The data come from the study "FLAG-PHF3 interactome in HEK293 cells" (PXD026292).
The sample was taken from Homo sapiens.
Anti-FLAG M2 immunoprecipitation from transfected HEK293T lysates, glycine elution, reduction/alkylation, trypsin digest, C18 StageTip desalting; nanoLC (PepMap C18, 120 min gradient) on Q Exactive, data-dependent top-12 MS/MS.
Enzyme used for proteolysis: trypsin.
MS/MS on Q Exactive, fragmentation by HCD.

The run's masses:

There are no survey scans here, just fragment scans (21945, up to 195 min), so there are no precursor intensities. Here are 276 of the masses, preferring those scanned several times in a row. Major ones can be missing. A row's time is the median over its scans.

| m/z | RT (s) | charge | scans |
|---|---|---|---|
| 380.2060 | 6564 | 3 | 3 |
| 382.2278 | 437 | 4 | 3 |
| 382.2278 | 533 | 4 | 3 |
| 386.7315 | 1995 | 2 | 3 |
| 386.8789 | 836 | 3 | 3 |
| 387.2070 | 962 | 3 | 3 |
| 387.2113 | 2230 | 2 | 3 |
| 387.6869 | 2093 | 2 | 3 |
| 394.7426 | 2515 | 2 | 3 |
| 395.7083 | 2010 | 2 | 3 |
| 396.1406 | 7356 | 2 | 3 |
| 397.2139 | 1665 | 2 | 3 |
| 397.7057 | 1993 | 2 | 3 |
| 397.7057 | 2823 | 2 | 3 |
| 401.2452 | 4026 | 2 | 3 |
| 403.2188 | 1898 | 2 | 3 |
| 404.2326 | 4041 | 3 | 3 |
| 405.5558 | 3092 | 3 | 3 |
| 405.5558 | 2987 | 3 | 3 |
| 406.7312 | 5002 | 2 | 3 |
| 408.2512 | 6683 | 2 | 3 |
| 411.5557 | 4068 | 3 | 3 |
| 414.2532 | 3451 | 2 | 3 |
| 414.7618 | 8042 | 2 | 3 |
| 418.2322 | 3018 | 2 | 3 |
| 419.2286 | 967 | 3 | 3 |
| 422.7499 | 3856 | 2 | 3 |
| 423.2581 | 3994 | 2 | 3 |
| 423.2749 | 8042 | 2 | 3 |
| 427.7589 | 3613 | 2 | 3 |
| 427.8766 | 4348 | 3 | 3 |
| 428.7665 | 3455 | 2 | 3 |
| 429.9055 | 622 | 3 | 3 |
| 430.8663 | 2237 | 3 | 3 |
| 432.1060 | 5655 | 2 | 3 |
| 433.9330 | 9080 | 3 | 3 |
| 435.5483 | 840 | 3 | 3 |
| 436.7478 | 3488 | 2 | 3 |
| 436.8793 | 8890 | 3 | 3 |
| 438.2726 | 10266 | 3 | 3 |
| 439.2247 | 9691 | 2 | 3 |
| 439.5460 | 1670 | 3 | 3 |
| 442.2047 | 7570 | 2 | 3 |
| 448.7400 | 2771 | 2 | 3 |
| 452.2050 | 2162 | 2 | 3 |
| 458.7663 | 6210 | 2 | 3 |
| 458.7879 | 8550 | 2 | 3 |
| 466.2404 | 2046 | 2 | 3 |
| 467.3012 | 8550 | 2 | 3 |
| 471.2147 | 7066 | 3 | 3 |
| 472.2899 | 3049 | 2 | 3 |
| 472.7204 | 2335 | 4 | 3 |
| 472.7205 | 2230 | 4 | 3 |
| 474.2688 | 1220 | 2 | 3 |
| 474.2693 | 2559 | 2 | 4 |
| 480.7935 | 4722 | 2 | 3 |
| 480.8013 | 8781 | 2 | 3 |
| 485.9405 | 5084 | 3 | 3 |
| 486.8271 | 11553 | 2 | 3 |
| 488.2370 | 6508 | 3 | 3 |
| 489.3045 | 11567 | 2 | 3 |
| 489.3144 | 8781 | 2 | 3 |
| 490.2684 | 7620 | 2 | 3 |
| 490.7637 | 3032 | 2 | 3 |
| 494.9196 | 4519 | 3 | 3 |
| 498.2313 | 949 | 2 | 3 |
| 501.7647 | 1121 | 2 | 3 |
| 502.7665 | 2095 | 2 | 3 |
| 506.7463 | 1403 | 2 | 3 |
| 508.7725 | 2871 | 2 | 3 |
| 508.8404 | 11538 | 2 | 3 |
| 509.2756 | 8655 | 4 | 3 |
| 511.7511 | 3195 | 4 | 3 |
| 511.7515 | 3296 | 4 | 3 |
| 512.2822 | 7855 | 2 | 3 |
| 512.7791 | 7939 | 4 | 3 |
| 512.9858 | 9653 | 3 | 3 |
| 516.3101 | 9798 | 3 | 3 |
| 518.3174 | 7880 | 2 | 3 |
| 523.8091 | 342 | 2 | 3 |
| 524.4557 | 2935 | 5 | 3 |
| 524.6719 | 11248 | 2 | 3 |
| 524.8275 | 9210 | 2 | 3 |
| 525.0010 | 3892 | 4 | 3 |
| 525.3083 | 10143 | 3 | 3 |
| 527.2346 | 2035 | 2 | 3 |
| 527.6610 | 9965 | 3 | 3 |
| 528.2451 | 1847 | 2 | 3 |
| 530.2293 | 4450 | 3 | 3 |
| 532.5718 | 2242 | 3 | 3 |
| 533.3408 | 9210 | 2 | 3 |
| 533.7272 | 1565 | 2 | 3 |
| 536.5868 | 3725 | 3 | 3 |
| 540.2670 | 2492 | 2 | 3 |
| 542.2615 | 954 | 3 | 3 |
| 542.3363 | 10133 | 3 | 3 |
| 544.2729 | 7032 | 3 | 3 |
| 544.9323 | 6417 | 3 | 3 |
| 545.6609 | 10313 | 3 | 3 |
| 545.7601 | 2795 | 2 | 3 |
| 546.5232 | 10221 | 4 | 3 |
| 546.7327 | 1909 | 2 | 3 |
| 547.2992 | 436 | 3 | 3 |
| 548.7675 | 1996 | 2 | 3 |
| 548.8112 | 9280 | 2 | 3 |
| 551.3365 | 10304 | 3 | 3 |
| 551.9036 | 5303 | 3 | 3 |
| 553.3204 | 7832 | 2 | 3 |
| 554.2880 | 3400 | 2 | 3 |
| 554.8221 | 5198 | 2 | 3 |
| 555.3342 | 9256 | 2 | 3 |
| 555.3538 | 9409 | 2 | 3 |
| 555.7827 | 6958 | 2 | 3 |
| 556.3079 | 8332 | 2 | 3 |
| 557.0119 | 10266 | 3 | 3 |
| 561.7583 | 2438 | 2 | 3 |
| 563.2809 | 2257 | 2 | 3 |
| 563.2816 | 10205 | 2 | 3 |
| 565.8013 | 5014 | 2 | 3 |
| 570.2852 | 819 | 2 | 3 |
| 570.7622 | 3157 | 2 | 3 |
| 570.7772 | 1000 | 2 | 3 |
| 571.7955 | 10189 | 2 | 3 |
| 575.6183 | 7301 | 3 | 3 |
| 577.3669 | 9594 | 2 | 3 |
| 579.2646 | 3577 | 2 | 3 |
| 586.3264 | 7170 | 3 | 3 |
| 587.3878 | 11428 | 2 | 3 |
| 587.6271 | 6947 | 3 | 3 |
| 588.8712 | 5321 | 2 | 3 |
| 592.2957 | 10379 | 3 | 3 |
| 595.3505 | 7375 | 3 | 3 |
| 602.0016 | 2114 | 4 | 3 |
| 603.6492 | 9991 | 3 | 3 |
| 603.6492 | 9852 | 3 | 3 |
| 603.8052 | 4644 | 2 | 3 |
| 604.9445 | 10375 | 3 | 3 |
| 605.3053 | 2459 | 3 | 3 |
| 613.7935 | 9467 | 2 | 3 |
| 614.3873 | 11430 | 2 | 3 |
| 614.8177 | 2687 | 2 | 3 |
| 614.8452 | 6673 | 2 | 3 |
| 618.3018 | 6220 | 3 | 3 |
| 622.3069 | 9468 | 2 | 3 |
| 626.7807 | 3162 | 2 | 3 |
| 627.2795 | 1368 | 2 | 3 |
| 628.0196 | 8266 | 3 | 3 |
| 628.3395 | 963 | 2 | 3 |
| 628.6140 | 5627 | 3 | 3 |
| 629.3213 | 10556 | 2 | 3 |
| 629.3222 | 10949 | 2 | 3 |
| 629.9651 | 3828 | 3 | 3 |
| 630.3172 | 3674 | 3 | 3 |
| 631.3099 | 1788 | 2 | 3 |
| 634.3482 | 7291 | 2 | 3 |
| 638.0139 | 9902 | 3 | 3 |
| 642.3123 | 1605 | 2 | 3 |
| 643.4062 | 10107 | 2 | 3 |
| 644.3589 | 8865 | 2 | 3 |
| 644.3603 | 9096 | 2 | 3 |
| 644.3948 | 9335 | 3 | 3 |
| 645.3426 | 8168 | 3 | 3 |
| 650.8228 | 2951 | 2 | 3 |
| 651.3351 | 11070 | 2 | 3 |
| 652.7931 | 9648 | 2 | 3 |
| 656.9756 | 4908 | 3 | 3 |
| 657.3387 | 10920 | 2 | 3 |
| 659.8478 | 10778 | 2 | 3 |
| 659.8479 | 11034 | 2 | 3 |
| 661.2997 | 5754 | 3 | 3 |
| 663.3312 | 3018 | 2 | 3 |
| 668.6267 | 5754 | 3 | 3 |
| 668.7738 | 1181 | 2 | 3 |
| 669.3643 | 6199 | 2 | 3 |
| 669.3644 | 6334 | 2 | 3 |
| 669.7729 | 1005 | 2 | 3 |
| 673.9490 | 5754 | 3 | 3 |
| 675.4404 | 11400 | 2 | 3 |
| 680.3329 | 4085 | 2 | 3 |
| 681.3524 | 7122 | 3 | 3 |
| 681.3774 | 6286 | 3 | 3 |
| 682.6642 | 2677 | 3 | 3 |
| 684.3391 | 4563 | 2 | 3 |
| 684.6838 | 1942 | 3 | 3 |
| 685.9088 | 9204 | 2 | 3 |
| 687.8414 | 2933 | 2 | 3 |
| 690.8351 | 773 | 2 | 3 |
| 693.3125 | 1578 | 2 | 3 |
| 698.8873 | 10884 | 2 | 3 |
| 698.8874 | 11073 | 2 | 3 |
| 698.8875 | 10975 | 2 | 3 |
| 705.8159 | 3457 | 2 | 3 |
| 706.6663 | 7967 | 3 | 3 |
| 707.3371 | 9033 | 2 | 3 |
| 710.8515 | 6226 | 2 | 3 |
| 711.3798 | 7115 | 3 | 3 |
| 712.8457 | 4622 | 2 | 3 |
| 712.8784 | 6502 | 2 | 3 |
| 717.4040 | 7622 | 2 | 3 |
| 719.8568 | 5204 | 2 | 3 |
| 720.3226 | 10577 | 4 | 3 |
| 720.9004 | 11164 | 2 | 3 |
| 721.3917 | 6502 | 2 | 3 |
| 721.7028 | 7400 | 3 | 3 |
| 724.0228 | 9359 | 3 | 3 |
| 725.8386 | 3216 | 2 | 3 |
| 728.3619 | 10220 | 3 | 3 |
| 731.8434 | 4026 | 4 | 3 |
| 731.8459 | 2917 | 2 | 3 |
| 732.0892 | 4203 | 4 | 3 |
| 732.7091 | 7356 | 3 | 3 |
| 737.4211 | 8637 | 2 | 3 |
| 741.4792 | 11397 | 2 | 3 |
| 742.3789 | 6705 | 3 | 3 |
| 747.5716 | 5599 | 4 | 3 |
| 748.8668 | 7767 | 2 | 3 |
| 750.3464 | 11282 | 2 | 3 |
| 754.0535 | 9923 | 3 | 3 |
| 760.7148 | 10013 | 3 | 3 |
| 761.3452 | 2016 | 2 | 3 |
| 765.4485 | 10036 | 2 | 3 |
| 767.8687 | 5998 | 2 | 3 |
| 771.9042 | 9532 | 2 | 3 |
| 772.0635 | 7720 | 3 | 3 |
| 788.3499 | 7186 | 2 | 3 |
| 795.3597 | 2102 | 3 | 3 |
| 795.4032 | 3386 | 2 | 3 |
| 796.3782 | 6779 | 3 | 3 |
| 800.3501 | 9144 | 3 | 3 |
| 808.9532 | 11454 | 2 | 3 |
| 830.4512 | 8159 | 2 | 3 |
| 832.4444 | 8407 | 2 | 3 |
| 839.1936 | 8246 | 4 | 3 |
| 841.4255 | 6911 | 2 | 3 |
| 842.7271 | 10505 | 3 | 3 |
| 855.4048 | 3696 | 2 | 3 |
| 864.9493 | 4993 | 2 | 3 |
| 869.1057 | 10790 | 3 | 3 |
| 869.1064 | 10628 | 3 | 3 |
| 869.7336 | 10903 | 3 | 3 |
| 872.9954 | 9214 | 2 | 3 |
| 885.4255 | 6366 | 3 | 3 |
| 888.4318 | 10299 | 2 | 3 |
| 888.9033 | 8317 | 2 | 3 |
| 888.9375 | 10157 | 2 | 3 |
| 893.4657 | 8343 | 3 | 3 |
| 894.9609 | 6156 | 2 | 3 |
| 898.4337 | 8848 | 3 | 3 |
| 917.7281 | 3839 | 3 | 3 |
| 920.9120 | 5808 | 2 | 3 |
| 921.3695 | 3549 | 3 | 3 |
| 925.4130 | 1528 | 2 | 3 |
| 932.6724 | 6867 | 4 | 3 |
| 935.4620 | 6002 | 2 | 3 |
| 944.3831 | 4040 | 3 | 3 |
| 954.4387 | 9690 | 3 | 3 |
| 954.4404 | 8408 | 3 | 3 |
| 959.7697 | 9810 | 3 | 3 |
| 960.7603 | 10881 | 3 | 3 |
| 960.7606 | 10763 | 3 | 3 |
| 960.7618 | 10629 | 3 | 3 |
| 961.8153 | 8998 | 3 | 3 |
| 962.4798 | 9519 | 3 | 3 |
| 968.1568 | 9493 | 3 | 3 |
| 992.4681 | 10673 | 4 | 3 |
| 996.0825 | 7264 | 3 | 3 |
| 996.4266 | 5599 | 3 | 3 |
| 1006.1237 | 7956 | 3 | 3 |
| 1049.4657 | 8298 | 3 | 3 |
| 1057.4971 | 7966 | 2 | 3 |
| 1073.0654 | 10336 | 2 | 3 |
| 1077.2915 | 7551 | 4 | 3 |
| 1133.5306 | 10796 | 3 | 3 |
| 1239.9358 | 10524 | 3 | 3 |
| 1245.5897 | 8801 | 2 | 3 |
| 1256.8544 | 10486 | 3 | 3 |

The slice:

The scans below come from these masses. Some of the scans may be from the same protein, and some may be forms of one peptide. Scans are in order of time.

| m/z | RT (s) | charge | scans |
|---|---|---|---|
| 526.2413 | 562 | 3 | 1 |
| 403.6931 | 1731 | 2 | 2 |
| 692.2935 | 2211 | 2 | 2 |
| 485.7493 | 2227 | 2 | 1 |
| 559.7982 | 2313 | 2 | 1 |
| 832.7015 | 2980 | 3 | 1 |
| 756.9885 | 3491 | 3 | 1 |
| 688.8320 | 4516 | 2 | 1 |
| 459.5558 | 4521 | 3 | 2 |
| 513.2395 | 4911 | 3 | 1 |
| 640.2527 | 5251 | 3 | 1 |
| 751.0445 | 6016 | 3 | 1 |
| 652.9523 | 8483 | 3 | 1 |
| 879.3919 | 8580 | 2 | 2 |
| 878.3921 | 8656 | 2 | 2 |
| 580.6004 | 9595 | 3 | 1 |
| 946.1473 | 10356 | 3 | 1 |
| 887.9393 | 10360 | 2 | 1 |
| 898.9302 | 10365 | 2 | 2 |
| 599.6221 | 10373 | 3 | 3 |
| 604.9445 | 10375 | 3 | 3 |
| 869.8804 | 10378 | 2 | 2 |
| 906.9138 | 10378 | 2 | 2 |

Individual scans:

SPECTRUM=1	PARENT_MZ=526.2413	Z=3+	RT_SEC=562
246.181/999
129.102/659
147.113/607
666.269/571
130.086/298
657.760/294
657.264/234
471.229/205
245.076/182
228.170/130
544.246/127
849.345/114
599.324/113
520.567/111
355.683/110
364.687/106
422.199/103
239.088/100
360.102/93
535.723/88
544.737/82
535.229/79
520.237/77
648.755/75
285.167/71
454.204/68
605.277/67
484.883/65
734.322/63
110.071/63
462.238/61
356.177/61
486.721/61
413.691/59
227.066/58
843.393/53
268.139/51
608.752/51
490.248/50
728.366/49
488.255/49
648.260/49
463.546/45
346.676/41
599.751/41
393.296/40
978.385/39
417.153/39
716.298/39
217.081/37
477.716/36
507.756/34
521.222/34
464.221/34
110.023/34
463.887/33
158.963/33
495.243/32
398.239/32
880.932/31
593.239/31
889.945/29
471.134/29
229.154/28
Leading candidate: QRGEKEDEDEDVK - 0.99
Source protein: A-kinase anchor protein 8 (AKAP8, O43823)
Interpreted peaks: 246.181 y2, 129.102 y1-H2O, 147.113 y1, 666.269 b11++, 130.086 y1-NH3, 657.760 b11-NH3++, 657.264 b11-H2O++, 471.229 b4, 245.076 int(ED), 228.170 y2-H2O, 849.345 y7, 599.324 b5, 520.567 parent-NH3+++, 355.683 b6-H2O++, 364.687 b6++, 422.199 b7++, 360.102 int(DED), 535.723 b9-NH3++, 544.737 y9-H2O++, 535.229 b9-H2O++, 520.237 parent-H2O+++, 285.167 b2, 454.204 b4-NH3, 605.277 y5, 734.322 y6, 356.177 b6-NH3++, 486.721 b8++, 413.691 b7-NH3++, 227.066 int(ED-H2O), 843.393 b7, 268.139 b2-NH3, 608.752 b10++, 490.248 y4, 728.366 b6, 599.751 b10-H2O++, 978.385 y8, 217.081 int(ED-CO), 477.716 b8-H2O++, 229.154 y2-NH3

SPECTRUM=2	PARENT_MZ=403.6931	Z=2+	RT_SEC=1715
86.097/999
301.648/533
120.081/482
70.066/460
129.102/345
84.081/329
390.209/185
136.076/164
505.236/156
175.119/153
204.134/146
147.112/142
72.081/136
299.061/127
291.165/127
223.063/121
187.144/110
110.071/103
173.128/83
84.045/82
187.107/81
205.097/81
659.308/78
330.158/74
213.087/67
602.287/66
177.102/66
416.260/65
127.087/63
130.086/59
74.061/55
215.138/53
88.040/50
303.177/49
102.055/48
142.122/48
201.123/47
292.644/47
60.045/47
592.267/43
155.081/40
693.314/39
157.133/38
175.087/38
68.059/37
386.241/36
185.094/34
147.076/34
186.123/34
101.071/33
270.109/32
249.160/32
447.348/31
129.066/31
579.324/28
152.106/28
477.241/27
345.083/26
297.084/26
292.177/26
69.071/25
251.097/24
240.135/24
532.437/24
Leading candidate: FGPDGTGR - 0.99
Source protein: A-kinase anchor protein 8 (AKAP8, O43823)
Interpreted peaks: 301.648 y6++, 120.081 imm. F, 70.066 imm. P, 390.209 y4, 505.236 y5, 175.119 y1, 205.097 b2, 659.308 y7, 330.158 y7++, 602.287 y6, 177.102 a2, 74.061 imm. T, 88.040 imm. D, 292.644 y6-H2O++, 270.109 int(GPD)

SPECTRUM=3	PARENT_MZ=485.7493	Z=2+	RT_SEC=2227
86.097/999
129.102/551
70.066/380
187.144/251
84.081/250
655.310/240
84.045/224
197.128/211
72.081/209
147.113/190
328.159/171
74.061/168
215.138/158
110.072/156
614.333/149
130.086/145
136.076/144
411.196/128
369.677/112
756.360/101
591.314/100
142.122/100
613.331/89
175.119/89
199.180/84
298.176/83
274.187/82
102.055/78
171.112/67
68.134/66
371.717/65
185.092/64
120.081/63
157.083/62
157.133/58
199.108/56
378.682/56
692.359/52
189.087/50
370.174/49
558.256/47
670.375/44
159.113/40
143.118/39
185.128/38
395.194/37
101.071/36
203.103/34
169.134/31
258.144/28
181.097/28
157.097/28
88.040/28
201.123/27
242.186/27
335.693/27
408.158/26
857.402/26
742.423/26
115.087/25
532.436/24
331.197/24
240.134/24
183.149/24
Leading candidate: ITTPYM[+15.9949]TK - 0.99
Source protein: DNA-directed RNA polymerases I, II, and III subunit RPABC2 (POLR2F, P61218)
Interpreted peaks: 86.097 imm. L/I, 129.102 y1-H2O, 70.066 imm. P, 187.144 a2, 84.081 imm. K-NH3, 655.310 y5, 197.128 b2-H2O, 147.113 y1, 328.159 y5++, 74.061 imm. T, 215.138 b2, 130.086 y1-NH3, 136.076 imm. Y, 369.677 y6-H2O++, 756.360 y6, 591.314 y5-CH4SO, 298.176 b3-H2O, 171.112 int(TP-CO), 185.092 int(TT-H2O), 199.108 int(TP), 378.682 y6++, 692.359 y6-CH4SO, 558.256 y4, 395.194 y3, 203.103 int(TT), 181.097 int(TP-H2O), 408.158 int(PYM[+15.9949]), 857.402 y7, 331.197 y3-CH4SO

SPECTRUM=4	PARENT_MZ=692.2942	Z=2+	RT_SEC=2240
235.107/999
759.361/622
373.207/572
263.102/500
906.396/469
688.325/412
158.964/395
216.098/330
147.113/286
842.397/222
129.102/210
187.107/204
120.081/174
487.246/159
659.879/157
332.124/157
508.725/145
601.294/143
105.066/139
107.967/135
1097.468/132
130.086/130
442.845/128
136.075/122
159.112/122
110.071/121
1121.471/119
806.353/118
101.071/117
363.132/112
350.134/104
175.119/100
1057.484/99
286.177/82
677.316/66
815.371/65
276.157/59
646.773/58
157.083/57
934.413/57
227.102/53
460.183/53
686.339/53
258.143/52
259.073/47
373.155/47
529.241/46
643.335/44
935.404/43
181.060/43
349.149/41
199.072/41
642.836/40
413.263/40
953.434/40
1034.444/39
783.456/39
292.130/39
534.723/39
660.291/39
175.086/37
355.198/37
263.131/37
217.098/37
Leading candidate: DFSQM[+15.9949]ASNNPEK - 0.99
Source protein: Arf-GAP with coiled-coil, ANK repeat and PH domain-containing protein 2 (ACAP2, Q15057)
Interpreted peaks: 235.107 a2, 759.361 y7, 373.207 y3, 263.102 b2, 906.396 y8, 688.325 y6, 216.098 int(SQ), 147.113 y1, 842.397 y8-CH4SO, 129.102 y1-H2O, 120.081 imm. F, 487.246 y4, 332.124 b3-H2O, 508.725 y9-H2O++, 601.294 y5, 130.086 y1-NH3, 101.071 imm. Q, 363.132 int(SQM[+15.9949]), 350.134 b3, 1057.484 y10-CH4SO, 276.157 y2, 227.102 int(PE), 460.183 b4-H2O, 258.143 y2-H2O, 1034.444 y9, 660.291 parent-CH4SO++, 355.198 y3-H2O

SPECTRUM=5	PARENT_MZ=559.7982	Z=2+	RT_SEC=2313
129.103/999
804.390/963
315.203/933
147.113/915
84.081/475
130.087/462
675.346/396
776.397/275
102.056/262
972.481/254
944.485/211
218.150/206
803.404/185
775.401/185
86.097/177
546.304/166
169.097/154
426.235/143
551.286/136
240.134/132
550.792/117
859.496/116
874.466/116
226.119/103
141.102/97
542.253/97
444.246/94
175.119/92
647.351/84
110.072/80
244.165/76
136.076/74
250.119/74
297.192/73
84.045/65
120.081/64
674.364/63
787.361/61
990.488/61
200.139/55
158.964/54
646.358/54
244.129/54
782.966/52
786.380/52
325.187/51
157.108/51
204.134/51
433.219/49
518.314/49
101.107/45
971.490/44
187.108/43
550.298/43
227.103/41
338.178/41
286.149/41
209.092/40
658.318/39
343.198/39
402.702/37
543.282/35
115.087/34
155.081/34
Leading candidate: REFIQ[+0.9840]EPAK - 0.99
Source protein: Protein arginine N-methyltransferase 5 (PRMT5, O14744)
Interpreted peaks: 129.103 y1-H2O, 804.390 b6, 315.203 y3, 147.113 y1, 84.081 imm. K-NH3, 130.087 y1-NH3, 675.346 b5, 776.397 a6, 102.056 imm. E, 972.481 b8, 944.485 a8, 218.150 y2, 86.097 imm. L/I, 546.304 b4, 169.097 int(PA), 426.235 y4-H2O, 551.286 parent-NH3++, 550.792 parent-H2O++, 141.102 int(PA-CO), 444.246 y4, 647.351 a5, 297.192 y3-H2O, 84.045 imm. E-H2O, 120.081 imm. F, 787.361 b6-NH3, 200.139 y2-H2O, 786.380 b6-H2O, 433.219 b3, 101.107 imm. K, 227.103 int(EP), 338.178 b5++, 286.149 b2, 209.092 int(EP-H2O), 658.318 b5-NH3, 402.702 b6++

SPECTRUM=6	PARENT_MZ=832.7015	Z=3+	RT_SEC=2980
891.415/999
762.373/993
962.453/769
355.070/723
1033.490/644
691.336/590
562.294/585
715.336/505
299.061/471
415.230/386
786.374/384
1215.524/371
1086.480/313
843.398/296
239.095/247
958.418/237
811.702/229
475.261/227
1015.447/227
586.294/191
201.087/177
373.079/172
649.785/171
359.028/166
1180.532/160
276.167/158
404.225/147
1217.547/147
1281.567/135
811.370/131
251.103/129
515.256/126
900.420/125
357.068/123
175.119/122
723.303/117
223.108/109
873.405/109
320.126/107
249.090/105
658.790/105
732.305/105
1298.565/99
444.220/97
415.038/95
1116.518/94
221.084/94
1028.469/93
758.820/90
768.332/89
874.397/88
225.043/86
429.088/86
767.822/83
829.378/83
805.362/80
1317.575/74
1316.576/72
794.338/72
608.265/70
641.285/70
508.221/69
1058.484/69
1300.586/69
Leading candidate: ARSEAAEAGN[+0.9840]GAETM[+15.9949]AAEAESAQTR - 0.99
Source protein: A-kinase anchor protein 8 (AKAP8, O43823)
Interpreted peaks: 891.415 y8, 762.373 y7, 962.453 y9, 1033.490 y10, 691.336 y6, 562.294 y5, 715.336 b7, 786.374 b8, 1215.524 b13, 1086.480 b12, 843.398 b9, 958.418 b10, 811.702 parent-CH4SO+++ isotope, 475.261 y4, 1015.447 b11, 586.294 b6, 201.087 int(EA), 649.785 b14-H2O++, 1180.532 y11, 276.167 y2, 404.225 y3, 1281.567 y12, 811.370 parent-CH4SO+++, 515.256 b5, 175.119 y1, 723.303 b15-H2O++, 873.405 y8-H2O, 320.126 int(TM[+15.9949]A), 249.090 int(TM[+15.9949]), 658.790 b14++, 732.305 b15++, 1298.565 b14-H2O, 444.220 b4, 758.820 b16-H2O++, 874.397 y8-NH3, 767.822 b16++, 1317.575 b14 isotope, 1316.576 b14, 794.338 b17-H2O++, 608.265 b13++, 641.285 y12++, 508.221 b11++, 1058.484 a12

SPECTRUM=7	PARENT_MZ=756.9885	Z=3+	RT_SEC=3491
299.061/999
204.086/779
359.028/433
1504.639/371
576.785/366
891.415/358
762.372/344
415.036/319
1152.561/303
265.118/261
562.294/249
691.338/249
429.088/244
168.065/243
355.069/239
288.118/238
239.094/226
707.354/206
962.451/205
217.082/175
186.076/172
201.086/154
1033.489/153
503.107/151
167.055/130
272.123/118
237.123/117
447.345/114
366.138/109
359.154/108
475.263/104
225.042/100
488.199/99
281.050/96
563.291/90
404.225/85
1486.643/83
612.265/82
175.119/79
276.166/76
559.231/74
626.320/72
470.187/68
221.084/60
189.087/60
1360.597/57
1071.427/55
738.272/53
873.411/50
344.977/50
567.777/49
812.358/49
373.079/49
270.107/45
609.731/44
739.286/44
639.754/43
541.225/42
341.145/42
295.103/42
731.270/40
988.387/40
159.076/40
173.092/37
Against scan 6, this peptide measures about 227.14 Da lighter. The peaks in common include scan 6's y3, y4, y5, y6, y7, y8, y9 and y10. Shifted by that mass: scan 6's b4 to 217.082 (b2 here), b5 to 288.118 (b3 here), b6 to 359.154 (b4 here), b7 to 488.199 (b5 here), b8 to 559.231 (b6 here).
Leading candidate: SEAAEAGN[+0.9840]GAETM[+15.9949]AAEAESAQTR - 0.95
Source protein: A-kinase anchor protein 8 (AKAP8, O43823)
Interpreted peaks: 891.415 y8, 762.372 y7, 562.294 y5, 691.338 y6, 288.118 b3, 962.451 y9, 217.082 b2, 1033.489 y10, 272.123 int(EAA), 359.154 b4, 475.263 y4, 488.199 b5, 404.225 y3, 175.119 y1, 276.166 y2, 559.231 b6, 470.187 b5-H2O, 189.087 a2, 1071.427 b12-H2O, 873.411 y8-H2O, 270.107 b3-H2O, 541.225 b6-H2O, 341.145 b4-H2O, 988.387 b11

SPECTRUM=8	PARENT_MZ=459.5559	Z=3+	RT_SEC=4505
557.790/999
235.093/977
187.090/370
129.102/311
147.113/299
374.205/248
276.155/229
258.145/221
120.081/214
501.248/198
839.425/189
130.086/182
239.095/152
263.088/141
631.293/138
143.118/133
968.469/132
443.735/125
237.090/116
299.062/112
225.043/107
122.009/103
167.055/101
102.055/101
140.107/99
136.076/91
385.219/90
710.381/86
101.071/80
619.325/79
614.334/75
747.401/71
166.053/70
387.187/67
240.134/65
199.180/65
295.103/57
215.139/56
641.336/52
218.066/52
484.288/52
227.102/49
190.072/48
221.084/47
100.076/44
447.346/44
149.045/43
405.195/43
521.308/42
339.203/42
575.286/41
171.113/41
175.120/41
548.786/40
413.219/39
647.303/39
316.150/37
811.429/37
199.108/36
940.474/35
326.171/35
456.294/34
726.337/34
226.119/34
Leading candidate: C[+45.9877]LLDRVPEEEK - 0.99
Source protein: Protein arginine N-methyltransferase 5 (PRMT5, O14744)
Interpreted peaks: 557.790 y9++, 235.093 a2, 129.102 y1-H2O, 147.113 y1, 276.155 y2, 258.145 y2-H2O, 501.248 y8++, 130.086 y1-NH3, 263.088 b2, 631.293 y5, 443.735 y7++, 122.009 a1, 102.055 imm. E, 385.219 int(LDR), 614.334 y10++, 387.187 y3-H2O, 484.288 int(LDRV), 227.102 int(PE), 405.195 y3, 548.786 y9-H2O++, 647.303 b5, 316.150 y5++, 199.108 int(PE-CO), 326.171 int(VPE)

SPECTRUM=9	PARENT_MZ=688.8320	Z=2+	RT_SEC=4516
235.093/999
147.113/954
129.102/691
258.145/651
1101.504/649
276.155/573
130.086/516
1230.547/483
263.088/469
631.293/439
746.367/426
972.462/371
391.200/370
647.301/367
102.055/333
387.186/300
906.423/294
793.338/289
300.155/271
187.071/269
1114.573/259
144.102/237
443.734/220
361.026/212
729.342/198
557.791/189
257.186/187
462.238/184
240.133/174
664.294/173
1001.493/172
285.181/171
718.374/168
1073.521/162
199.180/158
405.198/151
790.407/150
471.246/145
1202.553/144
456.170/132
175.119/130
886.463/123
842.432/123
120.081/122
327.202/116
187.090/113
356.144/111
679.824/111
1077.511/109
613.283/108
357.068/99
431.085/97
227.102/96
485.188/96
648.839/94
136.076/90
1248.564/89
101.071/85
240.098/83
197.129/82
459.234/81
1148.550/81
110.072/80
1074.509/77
Same neutral mass as scan 8, in a different charge state and at about the same time. Shared peaks include that scan's b2, b5, y1, y2, y3, y5, y7++ and y9++.
Leading candidate: C[+45.9877]LLDRVPEEEK - 0.99
Source protein: Protein arginine N-methyltransferase 5 (PRMT5, O14744)
Interpreted peaks: 235.093 a2, 147.113 y1, 129.102 y1-H2O, 258.145 y2-H2O, 1101.504 b9, 276.155 y2, 130.086 y1-NH3, 1230.547 b10, 263.088 b2, 631.293 y5, 746.367 b6, 972.462 b8, 647.301 b5, 102.055 imm. E, 387.186 y3-H2O, 1114.573 y9, 443.734 y7++, 729.342 b6-NH3, 557.791 y9++, 1001.493 y8, 718.374 a6, 405.198 y3, 1202.553 a10, 886.463 y7, 356.144 int(PEE), 679.824 parent-H2O++, 613.283 y5-H2O, 227.102 int(PE), 485.188 int(PEEE), 197.129 int(VP)

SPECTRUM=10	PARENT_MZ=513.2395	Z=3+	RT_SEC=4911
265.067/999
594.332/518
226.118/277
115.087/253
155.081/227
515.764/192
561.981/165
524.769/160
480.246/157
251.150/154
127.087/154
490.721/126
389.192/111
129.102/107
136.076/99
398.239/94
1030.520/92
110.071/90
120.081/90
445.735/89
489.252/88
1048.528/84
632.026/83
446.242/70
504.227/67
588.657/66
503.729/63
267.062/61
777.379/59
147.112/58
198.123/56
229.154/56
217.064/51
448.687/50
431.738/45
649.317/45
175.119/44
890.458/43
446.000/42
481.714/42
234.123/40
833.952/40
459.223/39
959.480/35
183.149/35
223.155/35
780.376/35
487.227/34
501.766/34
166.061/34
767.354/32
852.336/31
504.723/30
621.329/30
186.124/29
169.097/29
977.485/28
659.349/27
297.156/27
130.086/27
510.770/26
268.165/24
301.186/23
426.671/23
Leading candidate: LHNFHQLSAPQPC[+45.9877] - 0.99
Source protein: Protein arginine N-methyltransferase 5 (PRMT5, O14744)
Interpreted peaks: 265.067 y2, 226.118 int(PQ), 515.764 b9-H2O++, 524.769 b9++, 480.246 b8-H2O++, 251.150 b2, 389.192 b6++, 1030.520 b9-H2O, 110.071 imm. H, 120.081 imm. F, 445.735 b7++, 489.252 b8++, 1048.528 b9, 777.379 b6, 198.123 int(PQ-CO), 649.317 b5, 890.458 b7, 959.480 b8-H2O, 223.155 a2, 504.723 y9-H2O++, 621.329 a5, 169.097 int(AP), 977.485 b8, 297.156 int(APQ)

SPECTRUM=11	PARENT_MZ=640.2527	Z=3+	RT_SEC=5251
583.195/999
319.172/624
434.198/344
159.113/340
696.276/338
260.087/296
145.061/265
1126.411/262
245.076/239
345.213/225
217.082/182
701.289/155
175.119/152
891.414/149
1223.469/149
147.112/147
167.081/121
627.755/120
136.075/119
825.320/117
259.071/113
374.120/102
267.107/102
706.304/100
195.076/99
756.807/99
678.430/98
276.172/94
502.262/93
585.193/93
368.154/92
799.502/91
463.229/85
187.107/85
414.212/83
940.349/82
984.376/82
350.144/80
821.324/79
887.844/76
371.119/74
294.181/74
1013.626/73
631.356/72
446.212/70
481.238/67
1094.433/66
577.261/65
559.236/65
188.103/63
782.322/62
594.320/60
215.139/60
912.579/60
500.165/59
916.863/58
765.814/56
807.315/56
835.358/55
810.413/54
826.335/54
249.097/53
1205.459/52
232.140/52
Leading candidate: SGDEEFKGEDELC[+45.9877]DSGR - 0.99
Source protein: A-kinase anchor protein 8 (AKAP8, O43823)
Interpreted peaks: 583.195 y5, 319.172 y3, 434.198 y4, 696.276 y6, 260.087 b3, 145.061 b2, 1126.411 y10, 245.076 int(DE), 217.082 int(DE-CO), 701.289 y12++, 175.119 y1, 1223.469 b11, 627.755 y11++, 825.320 y7, 374.120 int(DEE), 756.807 y13-H2O++, 276.172 int(FK), 940.349 y8, 821.324 y14-H2O++, 887.844 y15++, 371.119 b4-H2O, 1094.433 b10, 500.165 b5-H2O, 765.814 y13++, 807.315 y7-H2O, 1205.459 b11-H2O, 232.140 y2

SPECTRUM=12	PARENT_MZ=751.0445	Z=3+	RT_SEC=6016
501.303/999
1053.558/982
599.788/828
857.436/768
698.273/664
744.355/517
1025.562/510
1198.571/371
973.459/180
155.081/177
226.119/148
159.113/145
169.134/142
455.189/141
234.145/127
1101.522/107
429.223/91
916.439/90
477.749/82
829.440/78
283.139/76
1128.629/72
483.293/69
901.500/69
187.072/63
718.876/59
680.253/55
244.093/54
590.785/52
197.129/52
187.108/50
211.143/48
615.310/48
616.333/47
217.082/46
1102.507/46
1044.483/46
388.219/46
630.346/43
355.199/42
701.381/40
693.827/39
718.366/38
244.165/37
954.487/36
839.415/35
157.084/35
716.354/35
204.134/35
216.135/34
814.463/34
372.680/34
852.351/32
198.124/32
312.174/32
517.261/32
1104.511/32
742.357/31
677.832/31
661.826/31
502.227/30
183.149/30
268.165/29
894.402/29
Leading candidate: RESELELPVPGAGGDGADPGLSK - 0.99
Source protein: Isoform 6 of RNA binding protein fox-1 homolog 2 (RBFOX2, O43251-6)
Interpreted peaks: 501.303 y5, 1053.558 b9, 599.788 y14++, 857.436 b7, 744.355 b6, 1025.562 a9, 1198.571 y14, 973.459 y11, 155.081 int(PG), 226.119 int(PGA), 169.134 int(PV-CO), 455.189 int(PGAGGD), 234.145 y2, 1101.522 y13, 429.223 b7++, 916.439 y10, 477.749 b8++, 829.440 a7, 283.139 int(PGAG), 483.293 y5-H2O, 590.785 y14-H2O++, 197.129 int(PV), 211.143 int(LP), 615.310 b5, 616.333 y6, 217.082 int(ES), 1044.483 y12, 355.199 int(PGLS), 954.487 b8, 839.415 b7-H2O, 716.354 a6, 216.135 y2-H2O, 372.680 b6++, 502.227 b4, 183.149 int(LP-CO), 268.165 int(PGL)
Likely also present: DAGEGGLSLAIEGPSK, 2+, precursor 750.88. Ions: 187.072 b2, 244.093 b3, 388.219 y4, 517.261 y5, 630.346 y6, 701.381 y7, 814.463 y8, 901.500 y9, 1128.629 y12

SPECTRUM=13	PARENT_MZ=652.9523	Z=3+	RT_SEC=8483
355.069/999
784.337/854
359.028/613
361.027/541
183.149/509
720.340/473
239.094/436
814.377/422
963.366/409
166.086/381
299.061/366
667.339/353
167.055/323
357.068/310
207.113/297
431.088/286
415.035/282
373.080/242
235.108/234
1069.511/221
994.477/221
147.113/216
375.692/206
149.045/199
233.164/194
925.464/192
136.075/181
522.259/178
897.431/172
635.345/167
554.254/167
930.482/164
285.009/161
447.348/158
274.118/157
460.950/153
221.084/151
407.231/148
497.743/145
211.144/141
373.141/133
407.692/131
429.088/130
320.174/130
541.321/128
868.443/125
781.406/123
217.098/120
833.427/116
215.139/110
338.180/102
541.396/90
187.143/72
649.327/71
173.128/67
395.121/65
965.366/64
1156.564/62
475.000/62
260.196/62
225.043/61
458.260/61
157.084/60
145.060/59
Leading candidate: SLHSELM[+15.9949]C[+45.9877]PIC[+45.9877]LDM[+15.9949]LK - 0.99
Source protein: E3 ubiquitin-protein ligase RING2 (RNF2, Q99496) (or a close relative)
Interpreted peaks: 784.337 y6, 720.340 y6-CH4SO, 814.377 b7, 963.366 b8, 667.339 b6, 994.477 y8, 147.113 y1, 522.259 y4, 897.431 y7, 635.345 y5, 554.254 b5, 930.482 y8-CH4SO, 407.231 y3, 497.743 y8++, 407.692 b7++, 320.174 b3-H2O, 833.427 y7-CH4SO, 338.180 b3, 649.327 b6-H2O, 173.128 a2, 260.196 y2, 458.260 y4-CH4SO

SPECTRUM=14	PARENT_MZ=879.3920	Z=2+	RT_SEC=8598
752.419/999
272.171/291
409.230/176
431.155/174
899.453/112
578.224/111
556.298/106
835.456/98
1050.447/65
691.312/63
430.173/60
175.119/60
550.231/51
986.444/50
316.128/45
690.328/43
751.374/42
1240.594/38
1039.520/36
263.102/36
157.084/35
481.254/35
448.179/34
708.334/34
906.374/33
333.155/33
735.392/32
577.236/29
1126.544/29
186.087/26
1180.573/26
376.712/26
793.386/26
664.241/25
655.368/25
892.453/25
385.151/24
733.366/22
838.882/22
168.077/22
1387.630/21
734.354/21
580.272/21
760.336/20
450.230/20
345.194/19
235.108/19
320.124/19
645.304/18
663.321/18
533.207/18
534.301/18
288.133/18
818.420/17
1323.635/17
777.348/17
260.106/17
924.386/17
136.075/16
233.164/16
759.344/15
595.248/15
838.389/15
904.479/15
Leading candidate: QGFDFLC[+47.9847]M[+15.9949]PVFHPR - 0.90
Source protein: Protein arginine N-methyltransferase 5 (PRMT5, O14744)
Interpreted peaks: 752.419 y6, 272.171 y2, 409.230 y3, 431.155 b4-NH3, 899.453 y7, 578.224 b5-NH3, 556.298 y4, 835.456 y7-CH4SO, 1050.447 y8, 691.312 b6-NH3, 430.173 b4-H2O, 175.119 y1, 986.444 y8-CH4SO, 316.128 b3-NH3, 690.328 b6-H2O, 263.102 int(FD), 481.254 int(PVFH), 448.179 b4, 708.334 b6, 333.155 b3, 735.392 y6-NH3, 577.236 b5-H2O, 186.087 b2, 655.368 y5, 168.077 b2-H2O, 450.230 y7++, 235.108 int(FD-CO), 320.124 int(GFD), 595.248 b5

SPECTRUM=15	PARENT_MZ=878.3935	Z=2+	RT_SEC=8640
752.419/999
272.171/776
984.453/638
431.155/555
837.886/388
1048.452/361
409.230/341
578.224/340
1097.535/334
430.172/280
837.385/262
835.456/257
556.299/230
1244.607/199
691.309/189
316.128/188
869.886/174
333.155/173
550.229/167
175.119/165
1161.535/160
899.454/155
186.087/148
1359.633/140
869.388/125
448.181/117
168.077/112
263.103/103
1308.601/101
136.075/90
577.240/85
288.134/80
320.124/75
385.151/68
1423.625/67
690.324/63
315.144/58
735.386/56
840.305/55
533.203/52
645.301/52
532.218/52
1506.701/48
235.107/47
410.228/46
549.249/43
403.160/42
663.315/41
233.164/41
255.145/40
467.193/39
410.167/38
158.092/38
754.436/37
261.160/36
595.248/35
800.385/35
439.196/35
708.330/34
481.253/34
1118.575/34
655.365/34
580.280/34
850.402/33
Relative to scan 14, the neutral mass is about 2.00 Da lighter. Shared peaks include that scan's b6, y1, y2, y3, y4, y5, y6 and y7. Moved by the same mass: scan 14's y8 to 1048.452.
Leading candidate: QGFDFLC[+45.9877]M[+15.9949]PVFHPR - 0.99
Source protein: Protein arginine N-methyltransferase 5 (PRMT5, O14744)
Interpreted peaks: 752.419 y6, 272.171 y2, 984.453 y8-CH4SO, 431.155 b4-NH3, 1048.452 y8, 409.230 y3, 578.224 b5-NH3, 1097.535 y9-CH4SO, 430.172 b4-H2O, 835.456 y7-CH4SO, 556.299 y4, 1244.607 y10-CH4SO, 691.309 b6-NH3, 316.128 b3-NH3, 869.886 parent-NH3++, 333.155 b3, 175.119 y1, 1161.535 y9, 899.454 y7, 186.087 b2, 1359.633 y11-CH4SO, 869.388 parent-H2O++, 448.181 b4, 168.077 b2-H2O, 263.103 int(FD), 1308.601 y10, 577.240 b5-H2O, 320.124 int(GFD), 1423.625 y11, 690.324 b6-H2O, 315.144 b3-H2O, 735.386 y6-NH3, 840.305 b7-NH3, 1506.701 y12-CH4SO, 235.107 int(FD-CO), 233.164 int(FL-CO), 255.145 y2-NH3, 467.193 int(GFDF), 158.092 a2, 261.160 int(FL), 595.248 b5, 708.330 b6, 481.253 int(PVFH), 655.365 y5

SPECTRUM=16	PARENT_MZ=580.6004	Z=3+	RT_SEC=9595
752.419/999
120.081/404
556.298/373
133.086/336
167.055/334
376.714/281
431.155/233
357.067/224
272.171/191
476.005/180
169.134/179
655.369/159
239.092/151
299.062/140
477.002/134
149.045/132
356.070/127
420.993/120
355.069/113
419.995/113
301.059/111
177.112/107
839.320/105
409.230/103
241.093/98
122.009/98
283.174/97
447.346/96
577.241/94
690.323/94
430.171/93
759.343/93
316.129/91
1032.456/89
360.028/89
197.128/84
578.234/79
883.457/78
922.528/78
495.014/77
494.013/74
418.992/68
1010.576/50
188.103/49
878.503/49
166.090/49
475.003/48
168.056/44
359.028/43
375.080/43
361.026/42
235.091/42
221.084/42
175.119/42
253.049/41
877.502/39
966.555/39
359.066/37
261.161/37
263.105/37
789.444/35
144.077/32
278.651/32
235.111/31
Against scan 15, the neutral mass is about 15.99 Da lighter. Shared peaks include scan 15's y1, y2, y3, y4, y5 and y6. Shifted by that mass: scan 15's y7 to 883.457, y8 to 1032.456.
Leading candidate: QGFDFLC[+45.9877]MPVFHPR - 0.99
Source protein: Protein arginine N-methyltransferase 5 (PRMT5, O14744)
Interpreted peaks: 752.419 y6, 120.081 imm. F, 556.298 y4, 376.714 y6++, 431.155 b4-NH3, 272.171 y2, 169.134 int(PV-CO), 655.369 y5, 839.320 b7-H2O, 409.230 y3, 577.241 b5-H2O, 690.323 b6-H2O, 430.171 b4-H2O, 316.129 b3-NH3, 1032.456 y8, 197.128 int(PV), 883.457 y7, 175.119 y1, 261.161 int(FL), 278.651 y4++

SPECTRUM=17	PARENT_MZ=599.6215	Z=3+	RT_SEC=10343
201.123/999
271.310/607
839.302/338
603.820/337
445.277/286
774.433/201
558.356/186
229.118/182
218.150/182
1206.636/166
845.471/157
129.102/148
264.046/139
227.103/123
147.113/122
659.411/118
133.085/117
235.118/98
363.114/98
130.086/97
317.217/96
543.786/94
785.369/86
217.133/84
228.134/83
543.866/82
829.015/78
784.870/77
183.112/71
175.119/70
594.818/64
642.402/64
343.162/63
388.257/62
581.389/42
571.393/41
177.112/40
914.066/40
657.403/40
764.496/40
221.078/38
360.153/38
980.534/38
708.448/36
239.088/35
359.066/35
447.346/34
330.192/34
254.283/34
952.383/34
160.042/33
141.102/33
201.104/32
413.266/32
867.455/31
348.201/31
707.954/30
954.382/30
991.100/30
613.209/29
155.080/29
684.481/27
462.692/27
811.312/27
Leading candidate: DLNC[+45.9877]VPEIADTLGAVAK, carrying a sodium ion in place of a proton (+21.982 Da) at an undetermined site - 0.90
Source protein: Protein arginine N-methyltransferase 5 (PRMT5, O14744)
Interpreted peaks: 201.123 a2, 839.302 b7, 603.820 y12++, 445.277 y5, 774.433 y8, 558.356 y6, 229.118 b2, 218.150 y2, 1206.636 y12, 845.471 y9, 129.102 y1-H2O, 264.046 int(NC[+45.9877]), 147.113 y1, 659.411 y7, 363.114 int(NC[+45.9877]V), 130.086 y1-NH3, 317.217 y3, 785.369 y15++ isotope, 228.134 int(LN), 784.870 y15++, 594.818 y12-H2O++, 343.162 b3, 388.257 y4, 952.383 b8, 811.312 a7

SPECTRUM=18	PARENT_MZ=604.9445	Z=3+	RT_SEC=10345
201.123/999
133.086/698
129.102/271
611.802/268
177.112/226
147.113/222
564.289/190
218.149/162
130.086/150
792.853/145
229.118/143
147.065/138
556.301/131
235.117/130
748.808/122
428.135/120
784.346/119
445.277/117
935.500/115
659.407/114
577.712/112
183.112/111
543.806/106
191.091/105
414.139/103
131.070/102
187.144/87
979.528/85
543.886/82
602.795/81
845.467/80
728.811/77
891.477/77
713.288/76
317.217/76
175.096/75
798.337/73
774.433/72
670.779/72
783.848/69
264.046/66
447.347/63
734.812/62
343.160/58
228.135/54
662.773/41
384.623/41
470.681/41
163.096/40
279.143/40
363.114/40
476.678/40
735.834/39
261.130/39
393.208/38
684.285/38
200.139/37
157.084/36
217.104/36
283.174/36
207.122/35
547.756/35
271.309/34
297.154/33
Compared with scan 17, this peptide measures about 15.97 Da heavier. The peaks in common include scan 17's b3, y1, y2, y3, y5, y7, y8 and y9. Moved by the same mass, divided by the ion's charge: scan 17's y12++ to 611.802, y15++ to 792.853.
Leading candidate: DLNC[+45.9877]VPEIADTLGAVAK and a calcium ion in place of two protons (+37.947 Da), position not fixed by the fragments - 0.90
Source protein: Protein arginine N-methyltransferase 5 (PRMT5, O14744)
Interpreted peaks: 201.123 a2, 129.102 y1-H2O, 611.802 y12++, 147.113 y1, 218.149 y2, 130.086 y1-NH3, 792.853 y15++, 229.118 b2, 784.346 y15-NH3++, 445.277 y5, 659.407 y7, 602.795 y12-H2O++, 845.467 y9, 317.217 y3, 774.433 y8, 783.848 y15-H2O++, 343.160 b3, 228.135 int(GAV), 363.114 int(NC[+45.9877]V), 735.834 y14++, 200.139 y2-H2O

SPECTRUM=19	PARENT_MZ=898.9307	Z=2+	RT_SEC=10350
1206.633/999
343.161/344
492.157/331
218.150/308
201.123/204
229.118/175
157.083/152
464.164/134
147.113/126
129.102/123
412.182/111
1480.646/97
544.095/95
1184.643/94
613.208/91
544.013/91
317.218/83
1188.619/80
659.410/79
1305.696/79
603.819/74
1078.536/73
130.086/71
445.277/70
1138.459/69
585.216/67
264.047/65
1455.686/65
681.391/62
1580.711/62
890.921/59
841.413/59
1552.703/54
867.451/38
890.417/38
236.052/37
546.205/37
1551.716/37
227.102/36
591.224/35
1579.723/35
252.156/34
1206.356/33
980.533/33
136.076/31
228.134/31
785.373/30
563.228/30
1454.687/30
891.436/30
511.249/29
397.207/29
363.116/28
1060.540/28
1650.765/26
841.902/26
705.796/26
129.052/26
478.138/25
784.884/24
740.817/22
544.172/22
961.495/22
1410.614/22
The same neutral mass as scan 17, at another charge and at about the same time. A modification may sit on another residue here, which would move the fragments between the two sites. The peaks in common include scan 17's y1, y2, y3, y5, y7, y12, y12++ and y15++.
Leading candidate: DLNC[+45.9877]VPEIADTLGAVAK with a sodium ion in place of a proton (+21.982 Da); the site is not settled - 0.90
Source protein: Protein arginine N-methyltransferase 5 (PRMT5, O14744)
Interpreted peaks: 1206.633 y12, 343.161 b3, 492.157 b4, 218.150 y2, 201.123 a2, 229.118 b2, 464.164 a4, 147.113 y1, 129.102 y1-H2O, 1480.646 b14, 317.218 y3, 1188.619 y12-H2O, 659.410 y7, 1305.696 y13, 603.819 y12++, 130.086 y1-NH3, 445.277 y5, 1138.459 b10, 264.047 int(NC[+45.9877]), 890.921 parent-NH3++ isotope, 841.413 y16++, 867.451 y9, 890.417 parent-NH3++, 236.052 int(NC[+45.9877]-CO), 1551.716 y15-NH3, 227.102 int(PE), 591.224 b5, 1579.723 b15, 980.533 y10, 228.134 int(LN), 563.228 a5, 1454.687 y14, 363.116 int(NC[+45.9877]V), 1650.765 b16, 784.884 y15++

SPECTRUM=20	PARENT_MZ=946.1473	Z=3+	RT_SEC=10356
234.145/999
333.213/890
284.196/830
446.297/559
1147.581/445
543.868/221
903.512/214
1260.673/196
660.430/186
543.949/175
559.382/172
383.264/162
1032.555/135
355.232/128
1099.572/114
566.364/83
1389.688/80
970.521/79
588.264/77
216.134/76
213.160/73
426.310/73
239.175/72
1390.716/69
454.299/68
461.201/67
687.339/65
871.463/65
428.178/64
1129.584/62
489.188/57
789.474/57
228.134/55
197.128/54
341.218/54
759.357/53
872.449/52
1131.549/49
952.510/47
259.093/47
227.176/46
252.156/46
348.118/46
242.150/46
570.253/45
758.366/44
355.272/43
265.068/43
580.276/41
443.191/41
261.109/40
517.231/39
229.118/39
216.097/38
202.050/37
Leading candidate: no peptide assigned

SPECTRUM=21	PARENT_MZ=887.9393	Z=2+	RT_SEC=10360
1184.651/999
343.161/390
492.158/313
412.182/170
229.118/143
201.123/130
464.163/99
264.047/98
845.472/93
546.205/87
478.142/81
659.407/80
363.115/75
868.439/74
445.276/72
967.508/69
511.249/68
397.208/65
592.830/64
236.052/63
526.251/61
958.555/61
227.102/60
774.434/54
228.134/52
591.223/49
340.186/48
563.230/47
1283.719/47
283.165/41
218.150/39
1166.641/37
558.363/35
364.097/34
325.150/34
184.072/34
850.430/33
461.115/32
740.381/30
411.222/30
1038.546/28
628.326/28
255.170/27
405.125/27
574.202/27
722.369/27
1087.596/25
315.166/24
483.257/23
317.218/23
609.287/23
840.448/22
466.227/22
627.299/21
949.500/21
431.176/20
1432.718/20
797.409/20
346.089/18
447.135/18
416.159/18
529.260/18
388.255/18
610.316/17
Relative to scan 17, this peptide measures about 21.98 Da lighter. Recurring here: scan 17's y2, y3, y4, y5, y6, y7, y8 and y9. Shifted by that mass, divided by the ion's charge: that scan's y12 to 1184.651, y12++ to 592.830.
Leading candidate: DLNC[+45.9877]VPEIADTLGAVAK - 0.99
Source protein: Protein arginine N-methyltransferase 5 (PRMT5, O14744)
Interpreted peaks: 1184.651 y12, 343.161 b3, 492.158 b4, 229.118 b2, 201.123 a2, 464.163 a4, 264.047 int(NC[+45.9877]), 845.472 y9, 659.407 y7, 363.115 int(NC[+45.9877]V), 445.276 y5, 592.830 y12++, 236.052 int(NC[+45.9877]-CO), 526.251 int(PEIAD), 958.555 y10, 227.102 int(PE), 774.434 y8, 228.134 int(LN), 591.223 b5, 340.186 int(PEI), 563.230 a5, 1283.719 y13, 218.150 y2, 1166.641 y12-H2O, 558.363 y6, 325.150 b3-H2O, 411.222 int(PEIA), 574.202 b5-NH3, 1087.596 y11, 315.166 a3, 317.218 y3, 627.299 int(PEIADT), 1432.718 y14, 388.255 y4

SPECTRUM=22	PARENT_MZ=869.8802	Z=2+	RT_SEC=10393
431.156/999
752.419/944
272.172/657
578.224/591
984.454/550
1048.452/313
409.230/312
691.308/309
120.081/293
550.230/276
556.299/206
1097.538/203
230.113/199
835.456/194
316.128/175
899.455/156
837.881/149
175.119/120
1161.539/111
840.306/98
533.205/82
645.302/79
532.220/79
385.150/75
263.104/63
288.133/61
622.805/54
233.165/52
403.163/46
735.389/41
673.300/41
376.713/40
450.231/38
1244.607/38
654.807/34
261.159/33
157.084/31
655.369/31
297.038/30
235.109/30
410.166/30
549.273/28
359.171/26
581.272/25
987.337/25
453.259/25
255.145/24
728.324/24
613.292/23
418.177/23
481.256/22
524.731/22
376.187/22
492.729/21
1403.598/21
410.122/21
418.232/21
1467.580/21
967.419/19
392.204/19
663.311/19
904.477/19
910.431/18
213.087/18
Relative to scan 15, the neutral mass is about 17.03 Da lighter. Recurring here: scan 15's y2, y3, y4, y5, y6, y7, y8 and y9. Shifted by that mass: scan 15's b3 to 316.128, b4 to 431.156, b5 to 578.224, b6 to 691.308.
Leading candidate: [-17.0265]-QGFDFLC[+45.9877]M[+15.9949]PVFHPR - 0.99
Source protein: Protein arginine N-methyltransferase 5 (PRMT5, O14744)
Interpreted peaks: 431.156 b4, 752.419 y6, 272.172 y2, 578.224 b5, 984.454 y8-CH4SO, 1048.452 y8, 409.230 y3, 691.308 b6, 120.081 imm. F, 550.230 a5, 556.299 y4, 1097.538 y9-CH4SO, 835.456 y7-CH4SO, 316.128 b3, 899.455 y7, 837.881 parent-CH4SO++, 175.119 y1, 1161.539 y9, 840.306 b7, 263.104 int(FD), 288.133 a3, 622.805 y10-CH4SO++, 233.165 int(FL-CO), 403.163 a4, 735.389 y6-NH3, 673.300 b6-H2O, 450.231 y7++, 1244.607 y10-CH4SO, 654.807 y10++, 261.159 int(FL), 655.369 y5, 297.038 int(C[+45.9877]M[+15.9949]), 235.109 int(FD-CO), 549.273 y9-CH4SO++, 581.272 y9++, 987.337 b8, 255.145 y2-NH3, 481.256 int(PVFH), 524.731 y8++, 376.187 int(DFL), 492.729 y8-CH4SO++, 1403.598 b12-CH4SO, 410.122 int(LC[+45.9877]M[+15.9949]), 418.232 y7-CH4SO++, 1467.580 b12, 392.204 y3-NH3, 663.311 a6

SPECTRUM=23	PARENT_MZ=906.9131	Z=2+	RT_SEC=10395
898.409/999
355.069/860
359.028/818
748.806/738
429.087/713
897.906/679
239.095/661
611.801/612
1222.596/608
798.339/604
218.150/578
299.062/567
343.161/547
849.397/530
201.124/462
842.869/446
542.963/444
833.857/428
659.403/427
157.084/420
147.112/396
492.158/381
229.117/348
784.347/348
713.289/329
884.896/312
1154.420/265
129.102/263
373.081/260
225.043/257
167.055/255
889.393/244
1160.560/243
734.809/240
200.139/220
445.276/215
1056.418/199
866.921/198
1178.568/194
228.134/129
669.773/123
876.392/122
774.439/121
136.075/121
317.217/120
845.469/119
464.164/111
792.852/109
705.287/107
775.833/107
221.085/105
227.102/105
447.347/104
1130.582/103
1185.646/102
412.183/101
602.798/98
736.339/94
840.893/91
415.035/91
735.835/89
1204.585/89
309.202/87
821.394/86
The same neutral mass as scan 18, in a different charge state. Recurring here: that scan's y3, y5, y7, y8, y9, y12++, y14++ and y15++.
Leading candidate: DLNC[+45.9877]VPEIADTLGAVAK, carrying a calcium ion in place of two protons (+37.947 Da) at an undetermined site - 0.90
Source protein: Protein arginine N-methyltransferase 5 (PRMT5, O14744)
Interpreted peaks: 898.409 parent-H2O++ isotope, 897.906 parent-H2O++, 611.801 y12++, 1222.596 y12, 218.150 y2, 343.161 b3, 849.397 y16++, 201.124 a2, 659.403 y7, 147.112 y1, 492.158 b4, 229.117 b2, 784.347 y15-NH3++, 1154.420 b10, 129.102 y1-H2O, 200.139 y2-H2O, 445.276 y5, 228.134 int(LN), 774.439 y8, 317.217 y3, 845.469 y9, 464.164 a4, 792.852 y15++, 602.798 y12-H2O++, 736.339 y14++ isotope, 840.893 y16-NH3++, 735.835 y14++, 1204.585 y12-H2O

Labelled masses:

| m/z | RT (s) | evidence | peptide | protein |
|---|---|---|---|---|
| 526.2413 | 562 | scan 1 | QRGEKEDEDEDVK | AKAP8 |
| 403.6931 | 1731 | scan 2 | FGPDGTGR | AKAP8 |
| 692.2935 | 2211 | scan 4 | DFSQM[+15.9949]ASNNPEK | ACAP2 |
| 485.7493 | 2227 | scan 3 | ITTPYM[+15.9949]TK | POLR2F |
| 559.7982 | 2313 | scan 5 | REFIQ[+0.9840]EPAK | PRMT5 |
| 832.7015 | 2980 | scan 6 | ARSEAAEAGN[+0.9840]GAETM[+15.9949]AAEAESAQTR | AKAP8 |
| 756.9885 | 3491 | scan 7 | SEAAEAGN[+0.9840]GAETM[+15.9949]AAEAESAQTR | AKAP8 |
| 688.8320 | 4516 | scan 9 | C[+45.9877]LLDRVPEEEK | PRMT5 |
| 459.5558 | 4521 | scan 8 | C[+45.9877]LLDRVPEEEK | PRMT5 |
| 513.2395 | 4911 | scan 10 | LHNFHQLSAPQPC[+45.9877] | PRMT5 |
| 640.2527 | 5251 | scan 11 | SGDEEFKGEDELC[+45.9877]DSGR | AKAP8 |
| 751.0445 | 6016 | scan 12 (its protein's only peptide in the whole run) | RESELELPVPGAGGDGADPGLSK | RBFOX2 (rests on one peptide) |
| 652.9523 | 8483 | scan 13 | SLHSELM[+15.9949]C[+45.9877]PIC[+45.9877]LDM[+15.9949]LK | RNF2 (or a close relative) |
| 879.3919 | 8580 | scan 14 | QGFDFLC[+47.9847]M[+15.9949]PVFHPR | PRMT5 |
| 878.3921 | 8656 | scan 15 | QGFDFLC[+45.9877]M[+15.9949]PVFHPR | PRMT5 |
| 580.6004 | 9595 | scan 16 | QGFDFLC[+45.9877]MPVFHPR | PRMT5 |
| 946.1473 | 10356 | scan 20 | no label | - |
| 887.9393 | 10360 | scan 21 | DLNC[+45.9877]VPEIADTLGAVAK | PRMT5 |
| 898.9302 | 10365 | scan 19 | DLNC[+45.9877]VPEIADTLGAVAK plus a sodium ion in place of a proton (+21.982 Da), site not determined | PRMT5 |
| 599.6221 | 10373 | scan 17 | DLNC[+45.9877]VPEIADTLGAVAK with a sodium ion in place of a proton (+21.982 Da); the site is not settled | PRMT5 |
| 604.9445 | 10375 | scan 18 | DLNC[+45.9877]VPEIADTLGAVAK, carrying a calcium ion in place of two protons (+37.947 Da) at an undetermined site | PRMT5 |
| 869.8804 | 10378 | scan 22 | [-17.0265]-QGFDFLC[+45.9877]M[+15.9949]PVFHPR | PRMT5 |
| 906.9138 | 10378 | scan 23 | DLNC[+45.9877]VPEIADTLGAVAK + a calcium ion in place of two protons (+37.947 Da) (site open) | PRMT5 |

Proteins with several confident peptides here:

- Scans 1, 2, 6, 7 and 11: 5 peptides of A-kinase anchor protein 8 (AKAP8, O43823). These scans cover residues 296-303, 339-368 and 642-666 of its 692 residues.
- Scans 5, 8, 9, 10, 14, 15, 16, 17, 18, 19, 21, 22 and 23: 5 peptides of Protein arginine N-methyltransferase 5 (PRMT5, O14744). These scans cover residues 19-49, 52-60, 344-354 and 506-518 of its 637 residues.